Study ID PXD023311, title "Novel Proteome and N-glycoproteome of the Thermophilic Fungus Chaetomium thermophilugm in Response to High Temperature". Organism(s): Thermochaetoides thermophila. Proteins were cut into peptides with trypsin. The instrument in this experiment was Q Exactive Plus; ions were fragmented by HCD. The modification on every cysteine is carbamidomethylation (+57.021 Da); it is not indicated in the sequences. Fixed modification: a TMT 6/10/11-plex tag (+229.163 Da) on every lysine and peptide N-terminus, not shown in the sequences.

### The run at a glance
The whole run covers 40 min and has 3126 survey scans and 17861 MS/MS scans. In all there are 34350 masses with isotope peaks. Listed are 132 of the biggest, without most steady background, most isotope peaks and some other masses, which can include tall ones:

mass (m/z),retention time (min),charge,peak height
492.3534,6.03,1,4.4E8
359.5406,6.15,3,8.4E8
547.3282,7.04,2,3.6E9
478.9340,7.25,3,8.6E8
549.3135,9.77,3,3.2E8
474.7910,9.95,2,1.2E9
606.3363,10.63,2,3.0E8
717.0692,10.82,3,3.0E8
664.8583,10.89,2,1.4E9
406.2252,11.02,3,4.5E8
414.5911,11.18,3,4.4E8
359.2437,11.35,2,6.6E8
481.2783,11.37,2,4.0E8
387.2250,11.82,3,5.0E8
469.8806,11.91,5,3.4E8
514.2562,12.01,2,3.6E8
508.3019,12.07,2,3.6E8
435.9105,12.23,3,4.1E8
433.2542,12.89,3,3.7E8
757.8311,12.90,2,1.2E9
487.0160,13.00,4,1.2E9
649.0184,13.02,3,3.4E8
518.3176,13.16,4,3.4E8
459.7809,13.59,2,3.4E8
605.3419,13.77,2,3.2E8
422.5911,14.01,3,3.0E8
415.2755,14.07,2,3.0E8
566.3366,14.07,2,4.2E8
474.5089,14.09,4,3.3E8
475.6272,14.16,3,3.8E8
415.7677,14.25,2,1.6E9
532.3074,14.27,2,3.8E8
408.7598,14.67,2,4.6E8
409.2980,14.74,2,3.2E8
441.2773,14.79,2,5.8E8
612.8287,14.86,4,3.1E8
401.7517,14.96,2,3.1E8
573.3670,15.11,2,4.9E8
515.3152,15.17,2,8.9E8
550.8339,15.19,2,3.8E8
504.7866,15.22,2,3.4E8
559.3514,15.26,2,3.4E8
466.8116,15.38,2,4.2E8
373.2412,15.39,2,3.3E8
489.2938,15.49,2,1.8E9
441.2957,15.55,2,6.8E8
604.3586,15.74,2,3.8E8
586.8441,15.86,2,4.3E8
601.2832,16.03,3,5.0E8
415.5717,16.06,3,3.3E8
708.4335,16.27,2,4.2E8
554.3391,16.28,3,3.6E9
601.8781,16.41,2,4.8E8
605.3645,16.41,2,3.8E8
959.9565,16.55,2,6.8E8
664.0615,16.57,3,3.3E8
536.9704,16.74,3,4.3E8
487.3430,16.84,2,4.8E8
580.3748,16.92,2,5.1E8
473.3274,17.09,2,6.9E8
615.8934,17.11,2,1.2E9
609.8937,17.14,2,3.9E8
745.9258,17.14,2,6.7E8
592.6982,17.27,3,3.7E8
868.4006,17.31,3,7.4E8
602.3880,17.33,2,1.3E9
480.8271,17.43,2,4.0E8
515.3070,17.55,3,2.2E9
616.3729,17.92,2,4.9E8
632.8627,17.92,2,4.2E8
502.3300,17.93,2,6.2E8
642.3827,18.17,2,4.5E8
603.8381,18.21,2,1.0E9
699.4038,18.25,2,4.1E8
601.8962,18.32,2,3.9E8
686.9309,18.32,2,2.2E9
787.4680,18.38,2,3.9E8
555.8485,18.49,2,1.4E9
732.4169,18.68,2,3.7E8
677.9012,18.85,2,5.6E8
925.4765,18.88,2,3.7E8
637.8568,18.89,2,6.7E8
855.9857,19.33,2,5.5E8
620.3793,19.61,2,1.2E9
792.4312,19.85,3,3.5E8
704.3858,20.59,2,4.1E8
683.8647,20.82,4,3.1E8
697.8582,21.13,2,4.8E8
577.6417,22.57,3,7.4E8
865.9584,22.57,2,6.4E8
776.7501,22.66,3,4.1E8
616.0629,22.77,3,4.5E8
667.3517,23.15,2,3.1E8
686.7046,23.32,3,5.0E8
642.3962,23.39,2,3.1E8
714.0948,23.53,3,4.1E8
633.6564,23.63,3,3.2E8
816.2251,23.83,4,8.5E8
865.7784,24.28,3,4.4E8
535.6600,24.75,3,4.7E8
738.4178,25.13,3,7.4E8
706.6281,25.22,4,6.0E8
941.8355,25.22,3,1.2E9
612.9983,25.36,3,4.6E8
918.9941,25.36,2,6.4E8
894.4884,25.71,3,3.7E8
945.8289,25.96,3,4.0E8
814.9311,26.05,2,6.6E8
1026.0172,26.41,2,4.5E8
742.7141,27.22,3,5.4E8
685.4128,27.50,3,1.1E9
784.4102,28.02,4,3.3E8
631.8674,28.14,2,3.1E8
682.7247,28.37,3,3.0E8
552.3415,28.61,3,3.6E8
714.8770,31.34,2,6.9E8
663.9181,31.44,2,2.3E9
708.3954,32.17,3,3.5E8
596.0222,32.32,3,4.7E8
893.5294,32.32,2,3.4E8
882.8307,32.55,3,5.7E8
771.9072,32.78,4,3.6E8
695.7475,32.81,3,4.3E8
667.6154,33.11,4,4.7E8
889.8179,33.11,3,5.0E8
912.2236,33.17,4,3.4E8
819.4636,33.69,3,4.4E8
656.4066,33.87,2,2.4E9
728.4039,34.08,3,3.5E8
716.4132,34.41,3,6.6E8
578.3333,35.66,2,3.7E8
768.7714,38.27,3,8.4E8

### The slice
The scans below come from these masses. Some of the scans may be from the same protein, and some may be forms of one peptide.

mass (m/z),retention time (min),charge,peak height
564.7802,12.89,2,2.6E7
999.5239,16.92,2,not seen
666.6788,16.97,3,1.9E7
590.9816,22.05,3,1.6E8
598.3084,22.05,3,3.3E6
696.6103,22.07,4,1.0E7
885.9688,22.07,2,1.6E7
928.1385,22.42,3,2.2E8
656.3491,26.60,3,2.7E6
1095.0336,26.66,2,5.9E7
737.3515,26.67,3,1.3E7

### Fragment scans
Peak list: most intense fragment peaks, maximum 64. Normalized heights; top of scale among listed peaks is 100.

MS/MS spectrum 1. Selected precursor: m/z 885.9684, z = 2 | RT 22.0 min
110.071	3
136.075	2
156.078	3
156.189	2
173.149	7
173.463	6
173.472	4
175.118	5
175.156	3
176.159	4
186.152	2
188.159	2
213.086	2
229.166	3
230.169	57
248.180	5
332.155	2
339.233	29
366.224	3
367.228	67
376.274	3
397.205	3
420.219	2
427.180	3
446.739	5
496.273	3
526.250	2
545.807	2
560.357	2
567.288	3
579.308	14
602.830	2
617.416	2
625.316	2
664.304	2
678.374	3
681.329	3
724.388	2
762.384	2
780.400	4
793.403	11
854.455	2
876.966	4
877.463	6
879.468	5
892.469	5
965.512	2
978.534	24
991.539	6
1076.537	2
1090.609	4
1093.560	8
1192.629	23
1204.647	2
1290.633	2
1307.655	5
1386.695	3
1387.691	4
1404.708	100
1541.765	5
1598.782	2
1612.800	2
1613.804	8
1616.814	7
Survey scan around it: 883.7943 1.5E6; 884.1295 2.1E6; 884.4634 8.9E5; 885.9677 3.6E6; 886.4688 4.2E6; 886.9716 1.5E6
Fragment annotation:
175.12,y1
420.22,y4
567.29,y5
681.33,y6
780.40,y7
879.47,y8
978.53,y9
1093.56,y10
1192.63,y11
1307.66,y12
1404.71,y13
367.23,b1
579.31,b3
678.37,b4
793.40,b5
892.47,b6
991.54,b7
496.27,b7++
1090.61,b8
545.81,b8++
1204.65,b9
602.83,b9++
332.16,y3-NH3
664.30,y6-NH3
762.38,y7-H2O
1076.54,y10-NH3
1290.63,y12-NH3
1386.70,y13-H2O
1387.69,y13-NH3
339.23,a1
876.97,prec-H2O++
877.46,prec-NH3++
213.09,PD internal
427.18,PDVD internal
526.25,PDVDV internal
625.32,PDVDVV internal
110.07,H immonium
230.17,tag ion
Candidates, best first:
#1 HPDVDVVVNFASSR (confidence 0.99)

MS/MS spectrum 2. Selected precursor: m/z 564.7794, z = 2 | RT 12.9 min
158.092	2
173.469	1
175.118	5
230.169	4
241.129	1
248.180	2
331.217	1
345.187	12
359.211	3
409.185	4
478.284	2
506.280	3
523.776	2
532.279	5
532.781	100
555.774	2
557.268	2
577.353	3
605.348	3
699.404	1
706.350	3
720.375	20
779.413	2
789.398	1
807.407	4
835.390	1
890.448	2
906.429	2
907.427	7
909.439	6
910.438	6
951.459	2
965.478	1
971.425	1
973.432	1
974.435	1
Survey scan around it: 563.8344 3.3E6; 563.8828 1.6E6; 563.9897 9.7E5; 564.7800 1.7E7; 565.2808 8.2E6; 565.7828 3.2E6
Fragment annotation:
175.12,y1
409.19,y3
359.21,b1
506.28,b2
605.35,b3
720.38,b4
807.41,b5
158.09,y1-NH3
345.19,y3-CH4SO
706.35,y6-CH4SO
789.40,b5-H2O
890.45,b6-CH4SO
331.22,a1
478.28,a2
577.35,a3
779.41,a5
532.78,prec-CH4SO++
555.77,prec-H2O++
230.17,tag ion
Candidates, best first:
#1 EFVDSM(ox)R (confidence 0.99)

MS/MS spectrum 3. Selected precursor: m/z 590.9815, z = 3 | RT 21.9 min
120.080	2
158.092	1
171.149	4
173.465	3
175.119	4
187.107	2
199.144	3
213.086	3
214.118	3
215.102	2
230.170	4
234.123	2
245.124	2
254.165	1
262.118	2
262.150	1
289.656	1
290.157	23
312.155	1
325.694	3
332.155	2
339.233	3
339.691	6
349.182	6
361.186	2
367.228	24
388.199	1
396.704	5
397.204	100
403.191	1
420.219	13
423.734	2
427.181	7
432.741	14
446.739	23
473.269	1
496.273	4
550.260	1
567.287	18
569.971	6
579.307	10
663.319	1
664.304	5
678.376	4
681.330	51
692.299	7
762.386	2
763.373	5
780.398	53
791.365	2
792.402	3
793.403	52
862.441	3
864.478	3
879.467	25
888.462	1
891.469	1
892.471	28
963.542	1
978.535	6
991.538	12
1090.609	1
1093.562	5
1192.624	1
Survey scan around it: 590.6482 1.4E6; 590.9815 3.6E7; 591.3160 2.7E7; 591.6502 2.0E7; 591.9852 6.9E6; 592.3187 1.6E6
The same neutral mass as scan 1, in a different charge state and at about the same time. Shared peaks include scan 1's y4, y5, y6, y7, y8, y9, y10 and y11.
Fragment annotation:
175.12,y1
262.15,y2
349.18,y3
420.22,y4
567.29,y5
681.33,y6
780.40,y7
879.47,y8
978.54,y9
1093.56,y10
1192.62,y11
367.23,b1
579.31,b3
290.16,b3++
678.38,b4
339.69,b4++
793.40,b5
397.20,b5++
892.47,b6
446.74,b6++
991.54,b7
496.27,b7++
1090.61,b8
158.09,y1-NH3
245.12,y2-NH3
332.16,y3-NH3
403.19,y4-NH3
550.26,y5-NH3
663.32,y6-H2O
664.30,y6-NH3
762.39,y7-H2O
763.37,y7-NH3
862.44,y8-NH3
388.20,b5-H2O++
339.23,a1
864.48,a6
963.54,a7
171.15,VV-CO internal
187.11,DV-CO internal
199.14,VV internal
213.09,PD internal
214.12,VN internal
215.10,DV internal
234.12,NF-CO internal
262.12,NF internal
312.16,PDV internal
361.19,VNF internal
427.18,PDVD internal
120.08,F immonium
230.17,tag ion
Candidates, best first:
#1 HPDVDVVVNFASSR (confidence 0.99)

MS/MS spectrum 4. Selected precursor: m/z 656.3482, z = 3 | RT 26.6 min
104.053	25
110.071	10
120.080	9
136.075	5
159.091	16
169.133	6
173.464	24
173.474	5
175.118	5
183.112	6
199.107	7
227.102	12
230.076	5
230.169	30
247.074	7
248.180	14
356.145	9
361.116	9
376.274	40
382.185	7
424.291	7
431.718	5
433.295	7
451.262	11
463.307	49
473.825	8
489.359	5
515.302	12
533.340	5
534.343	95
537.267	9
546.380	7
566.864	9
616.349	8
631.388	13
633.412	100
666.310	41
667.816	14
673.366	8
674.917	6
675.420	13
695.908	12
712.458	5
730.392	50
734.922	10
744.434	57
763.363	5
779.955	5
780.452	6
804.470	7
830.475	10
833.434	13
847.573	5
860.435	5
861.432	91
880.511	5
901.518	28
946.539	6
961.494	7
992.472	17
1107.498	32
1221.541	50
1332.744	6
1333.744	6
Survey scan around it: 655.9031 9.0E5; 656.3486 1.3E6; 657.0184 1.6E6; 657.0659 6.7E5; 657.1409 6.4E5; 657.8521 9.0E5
Fragment annotation:
376.27,y1
463.31,y2
534.34,y3
633.41,y4
515.30,b3
616.35,b4
673.37,b5
730.39,b6
861.43,b7
992.47,b8
1107.50,b9
1221.54,b10
833.43,a7
230.08,DN internal
247.07,MD internal
361.12,MDN internal
104.05,M immonium
230.17,tag ion
Candidates, best first:
#1 IGN(deam)TGGMMDNIVASK (confidence 0.95)

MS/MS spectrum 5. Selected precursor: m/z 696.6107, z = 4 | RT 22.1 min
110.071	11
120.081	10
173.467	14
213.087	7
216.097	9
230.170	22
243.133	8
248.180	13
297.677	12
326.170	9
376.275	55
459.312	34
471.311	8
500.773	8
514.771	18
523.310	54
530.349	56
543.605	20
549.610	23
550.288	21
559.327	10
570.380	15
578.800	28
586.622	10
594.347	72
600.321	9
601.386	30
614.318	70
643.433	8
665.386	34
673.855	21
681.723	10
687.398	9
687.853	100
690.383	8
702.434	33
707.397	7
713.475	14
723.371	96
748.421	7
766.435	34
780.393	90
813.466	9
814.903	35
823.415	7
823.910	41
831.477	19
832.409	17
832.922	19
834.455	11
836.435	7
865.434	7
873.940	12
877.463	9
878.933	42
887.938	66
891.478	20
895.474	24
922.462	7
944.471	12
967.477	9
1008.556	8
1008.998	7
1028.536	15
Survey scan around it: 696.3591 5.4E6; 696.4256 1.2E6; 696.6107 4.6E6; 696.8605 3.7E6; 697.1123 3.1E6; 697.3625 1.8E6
Fragment annotation:
376.28,y1
523.31,y2
594.35,y3
297.68,y3++
665.39,y4
766.44,y5
895.47,y6
1008.56,y7
559.33,b3
834.46,b5
891.48,b6
1028.54,b7
514.77,b7++
550.29,b8++
578.80,b9++
614.32,b10++
687.85,b11++
723.37,b12++
780.39,b13++
823.91,b14++
887.94,b15++
944.47,b16++
1009.00,b17++
459.31,y2-CH4SO
530.35,y3-CH4SO
601.39,y4-CH4SO
702.43,y5-CH4SO
748.42,y5-H2O
831.48,y6-CH4SO
877.46,y6-H2O
814.90,b14-H2O++
878.93,b15-H2O++
216.10,SQ internal
243.13,LE internal
110.07,H immonium
120.08,F immonium
230.17,tag ion
Candidates, best first:
#1 TEVQFGHAGAFANSQLETAAM(ox)K isolated at M+1 (confidence 0.99)

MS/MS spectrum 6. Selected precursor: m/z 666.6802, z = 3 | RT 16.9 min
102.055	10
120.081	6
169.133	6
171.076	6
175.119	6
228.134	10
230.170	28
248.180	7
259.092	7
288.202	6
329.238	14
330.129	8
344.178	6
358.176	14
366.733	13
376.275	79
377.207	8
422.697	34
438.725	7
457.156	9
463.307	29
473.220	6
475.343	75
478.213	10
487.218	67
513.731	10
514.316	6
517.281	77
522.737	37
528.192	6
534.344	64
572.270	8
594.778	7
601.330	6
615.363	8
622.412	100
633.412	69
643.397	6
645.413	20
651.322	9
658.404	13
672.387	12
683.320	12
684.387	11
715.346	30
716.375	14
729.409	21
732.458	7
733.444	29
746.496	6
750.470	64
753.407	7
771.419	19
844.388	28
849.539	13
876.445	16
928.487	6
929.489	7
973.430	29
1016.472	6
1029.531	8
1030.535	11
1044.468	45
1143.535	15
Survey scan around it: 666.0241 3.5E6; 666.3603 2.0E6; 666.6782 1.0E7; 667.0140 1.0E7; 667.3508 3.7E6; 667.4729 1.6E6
Against scan 4, the neutral mass is about 31.00 Da heavier. The peaks in common include scan 4's y1, y2, y3 and y4.
Fragment annotation:
376.28,y1
463.31,y2
534.34,y3
633.41,y4
746.50,y5
514.32,b3
615.36,b4
672.39,b5
729.41,b6
876.45,b7
230.17,tag ion
Candidates, best first:
#1 IGNTGGM(ox)M(ox)DNIVASK (confidence 0.99)

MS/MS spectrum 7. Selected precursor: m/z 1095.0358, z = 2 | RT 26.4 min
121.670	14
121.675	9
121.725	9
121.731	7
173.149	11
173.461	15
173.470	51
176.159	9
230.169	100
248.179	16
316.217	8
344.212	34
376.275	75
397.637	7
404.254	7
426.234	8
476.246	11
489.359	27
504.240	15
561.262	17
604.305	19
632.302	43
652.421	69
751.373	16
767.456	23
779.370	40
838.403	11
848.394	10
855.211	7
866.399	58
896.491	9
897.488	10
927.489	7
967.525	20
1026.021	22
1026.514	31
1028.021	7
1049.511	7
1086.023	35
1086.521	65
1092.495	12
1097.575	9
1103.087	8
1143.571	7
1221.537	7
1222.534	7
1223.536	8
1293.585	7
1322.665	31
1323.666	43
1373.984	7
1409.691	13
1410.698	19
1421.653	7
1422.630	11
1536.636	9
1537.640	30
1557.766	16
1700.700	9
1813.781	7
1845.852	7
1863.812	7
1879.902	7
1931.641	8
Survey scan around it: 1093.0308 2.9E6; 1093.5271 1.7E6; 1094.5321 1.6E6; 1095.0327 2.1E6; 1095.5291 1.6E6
Fragment annotation:
376.28,y1
489.36,y2
652.42,y3
767.46,y4
896.49,y5
967.53,y6
1322.67,y9
1409.69,y10
344.21,b1
504.24,b2
561.26,b3
632.30,b4
779.37,b5
866.40,b6
1092.50,b8
1221.54,b9
1536.64,b12
604.31,y8-H2O++
848.39,b6-H2O
316.22,a1
476.25,a2
751.37,a5
838.40,a6
1086.02,prec-NH3++
230.17,tag ion
897.49,y5 M+1
1086.52,prec-NH3++ M+1
1222.53,b9 M+1
1223.54,b9 M+2
1323.67,y9 M+1
1410.70,y10 M+1
1537.64,b12 M+1
Candidates, best first:
#1 NCGAFSPEEAEDYLK isolated at M+1 (confidence 0.99)

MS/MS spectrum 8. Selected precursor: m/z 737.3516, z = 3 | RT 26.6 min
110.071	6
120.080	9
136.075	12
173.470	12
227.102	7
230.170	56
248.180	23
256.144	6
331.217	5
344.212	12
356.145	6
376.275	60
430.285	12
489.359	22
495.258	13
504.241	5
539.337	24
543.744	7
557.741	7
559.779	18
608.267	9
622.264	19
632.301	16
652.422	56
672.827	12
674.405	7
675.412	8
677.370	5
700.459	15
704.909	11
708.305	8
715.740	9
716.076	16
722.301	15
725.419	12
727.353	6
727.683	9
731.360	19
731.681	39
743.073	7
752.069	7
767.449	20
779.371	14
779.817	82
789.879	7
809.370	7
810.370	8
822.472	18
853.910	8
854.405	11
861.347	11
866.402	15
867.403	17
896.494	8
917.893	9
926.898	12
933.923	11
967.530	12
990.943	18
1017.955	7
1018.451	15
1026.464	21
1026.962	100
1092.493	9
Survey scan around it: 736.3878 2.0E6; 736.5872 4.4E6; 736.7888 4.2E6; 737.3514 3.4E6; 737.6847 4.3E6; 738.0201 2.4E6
Fragment annotation:
376.28,y1
489.36,y2
652.42,y3
767.45,y4
896.49,y5
967.53,y6
559.78,y7++
672.83,y9++
789.88,y11++
853.91,y13++
933.92,y14++
344.21,b1
504.24,b2
632.30,b4
779.37,b5
866.40,b6
1092.49,b8
731.68,prec-NH3+++
120.08,F immonium
136.08,Y immonium
230.17,tag ion
854.41,y13++ M+1
Candidates, best first:
#1 NCGAFSPEEAEDYLK with a sodium ion in place of a proton (+21.982 Da); the site is not settled (confidence 0.90)

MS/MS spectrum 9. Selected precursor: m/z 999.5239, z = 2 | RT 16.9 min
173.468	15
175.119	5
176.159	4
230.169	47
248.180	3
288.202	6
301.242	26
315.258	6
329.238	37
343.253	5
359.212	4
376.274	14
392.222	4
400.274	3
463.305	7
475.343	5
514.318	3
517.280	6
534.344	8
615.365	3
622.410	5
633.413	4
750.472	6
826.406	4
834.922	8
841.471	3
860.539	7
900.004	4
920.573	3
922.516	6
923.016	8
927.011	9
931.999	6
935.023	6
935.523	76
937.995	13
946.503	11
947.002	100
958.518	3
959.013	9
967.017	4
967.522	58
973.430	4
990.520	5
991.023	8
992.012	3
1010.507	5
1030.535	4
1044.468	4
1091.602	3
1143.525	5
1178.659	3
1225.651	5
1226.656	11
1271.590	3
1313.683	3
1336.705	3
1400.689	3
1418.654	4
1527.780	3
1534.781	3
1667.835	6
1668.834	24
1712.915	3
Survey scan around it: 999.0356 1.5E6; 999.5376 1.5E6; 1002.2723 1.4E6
The same neutral mass as scan 6, at another charge and at about the same time. Recurring here: that scan's b3, b4, y1, y2, y3 and y4.
Fragment annotation:
376.27,y1
463.31,y2
534.34,y3
633.41,y4
860.54,y6
343.25,b1
400.27,b2
514.32,b3
615.37,b4
1534.78,y13-CH4SO
315.26,a1
967.52,prec-CH4SO++
990.52,prec-H2O++
230.17,tag ion
991.02,prec-H2O++ M+1
Candidates, best first:
#1 IGNTGGM(ox)M(ox)DNIVASK (confidence 0.90)

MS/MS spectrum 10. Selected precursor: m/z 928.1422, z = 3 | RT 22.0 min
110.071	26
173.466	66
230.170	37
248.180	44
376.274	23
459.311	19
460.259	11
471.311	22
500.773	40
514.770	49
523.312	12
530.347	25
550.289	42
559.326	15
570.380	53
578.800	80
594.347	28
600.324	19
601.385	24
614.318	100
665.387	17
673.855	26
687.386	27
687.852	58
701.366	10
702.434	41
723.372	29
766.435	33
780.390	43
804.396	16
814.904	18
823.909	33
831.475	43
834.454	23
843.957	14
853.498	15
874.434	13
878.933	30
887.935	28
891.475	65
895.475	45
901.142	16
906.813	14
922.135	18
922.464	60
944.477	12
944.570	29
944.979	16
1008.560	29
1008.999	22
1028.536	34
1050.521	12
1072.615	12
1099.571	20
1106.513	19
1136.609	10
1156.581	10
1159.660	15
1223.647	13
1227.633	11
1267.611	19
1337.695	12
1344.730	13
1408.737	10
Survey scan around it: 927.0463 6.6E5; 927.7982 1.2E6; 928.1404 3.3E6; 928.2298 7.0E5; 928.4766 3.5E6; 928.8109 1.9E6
Fragment annotation:
376.27,y1
523.31,y2
594.35,y3
665.39,y4
766.44,y5
895.48,y6
1008.56,y7
1136.61,y8
1223.65,y9
1337.70,y10
1408.74,y11
460.26,b2
559.33,b3
687.39,b4
834.45,b5
891.48,b6
1028.54,b7
514.77,b7++
1099.57,b8
550.29,b8++
1156.58,b9
578.80,b9++
1227.63,b10
614.32,b10++
687.85,b11++
723.37,b12++
780.39,b13++
823.91,b14++
887.94,b15++
944.48,b16++
1009.00,b17++
459.31,y2-CH4SO
530.35,y3-CH4SO
601.39,y4-CH4SO
702.43,y5-CH4SO
831.48,y6-CH4SO
1072.62,y8-CH4SO
1344.73,y11-CH4SO
814.90,b14-H2O++
878.93,b15-H2O++
1050.52,b18-H2O++
906.81,prec-CH4SO+++
922.14,prec-H2O+++
922.46,prec-NH3+++
110.07,H immonium
230.17,tag ion
944.98,b16++ M+1
Candidates, best first:
#1 TEVQFGHAGAFANSQLETAAM(ox)K (confidence 0.99)

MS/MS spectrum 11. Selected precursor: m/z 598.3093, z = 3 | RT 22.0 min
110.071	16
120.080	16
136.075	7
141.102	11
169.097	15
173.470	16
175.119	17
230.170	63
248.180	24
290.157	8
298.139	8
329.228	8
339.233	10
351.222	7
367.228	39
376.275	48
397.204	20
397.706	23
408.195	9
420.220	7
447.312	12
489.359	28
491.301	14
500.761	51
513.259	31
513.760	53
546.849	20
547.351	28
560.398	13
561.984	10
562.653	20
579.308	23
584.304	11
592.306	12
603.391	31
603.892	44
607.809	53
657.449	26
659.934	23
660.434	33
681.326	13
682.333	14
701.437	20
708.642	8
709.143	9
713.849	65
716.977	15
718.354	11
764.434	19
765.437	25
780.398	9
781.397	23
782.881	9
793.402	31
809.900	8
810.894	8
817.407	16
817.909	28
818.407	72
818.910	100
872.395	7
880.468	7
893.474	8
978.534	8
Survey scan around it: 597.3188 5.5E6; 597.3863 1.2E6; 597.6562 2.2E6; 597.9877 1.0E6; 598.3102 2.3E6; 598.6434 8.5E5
Relative to scan 3, the neutral mass is about 21.98 Da heavier. The peaks in common include scan 3's b1, b3, b3++, y1, y4, y6, y7 and y9. Moved by the same mass, divided by the ion's charge: that scan's b5++ to 408.20.
Fragment annotation:
175.12,y1
420.22,y4
681.33,y6
780.40,y7
978.53,y9
607.81,y11++
713.85,y13++
367.23,b1
579.31,b3
290.16,b3++
408.20,b5++
809.90,b13++
339.23,a1
592.31,prec-H2O+++
110.07,H immonium
120.08,F immonium
230.17,tag ion
Candidates, best first:
#1 HPDVDVVVNFASSR with a sodium ion in place of a proton (+21.982 Da) (unlocalised) (confidence 0.90)

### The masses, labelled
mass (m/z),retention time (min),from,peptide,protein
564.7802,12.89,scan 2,EFVDSM(ox)R,ATP citrate synthase (G0S246)
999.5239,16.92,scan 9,IGNTGGM(ox)M(ox)DNIVASK,ATP citrate synthase (G0S246)
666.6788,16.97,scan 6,IGNTGGM(ox)M(ox)DNIVASK,ATP citrate synthase (G0S246)
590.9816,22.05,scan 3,HPDVDVVVNFASSR,ATP citrate synthase (G0S246)
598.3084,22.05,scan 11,HPDVDVVVNFASSR with a sodium ion in place of a proton (+21.982 Da); the site is not settled,ATP citrate synthase (G0S246)
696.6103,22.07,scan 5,TEVQFGHAGAFANSQLETAAM(ox)K isolated at M+1,ATP citrate synthase (G0S246)
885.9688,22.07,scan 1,HPDVDVVVNFASSR,ATP citrate synthase (G0S246)
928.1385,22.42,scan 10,TEVQFGHAGAFANSQLETAAM(ox)K,ATP citrate synthase (G0S246)
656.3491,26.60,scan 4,IGN(deam)TGGMMDNIVASK,ATP citrate synthase (G0S246)
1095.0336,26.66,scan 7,NCGAFSPEEAEDYLK isolated at M+1,ATP citrate synthase (G0S246)
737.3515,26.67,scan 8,"NCGAFSPEEAEDYLK and a sodium ion in place of a proton (+21.982 Da), position not fixed by the fragments",ATP citrate synthase (G0S246)

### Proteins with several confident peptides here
- Scans 1, 2, 3, 4, 5, 6, 7, 8, 9, 10 and 11: 5 peptides of ATP citrate synthase (CTHT_0015950, G0S246, Chaetomium thermophilum). These scans cover residues 108-121, 181-195, 299-320, 503-509 and 584-598 of its 659 residues.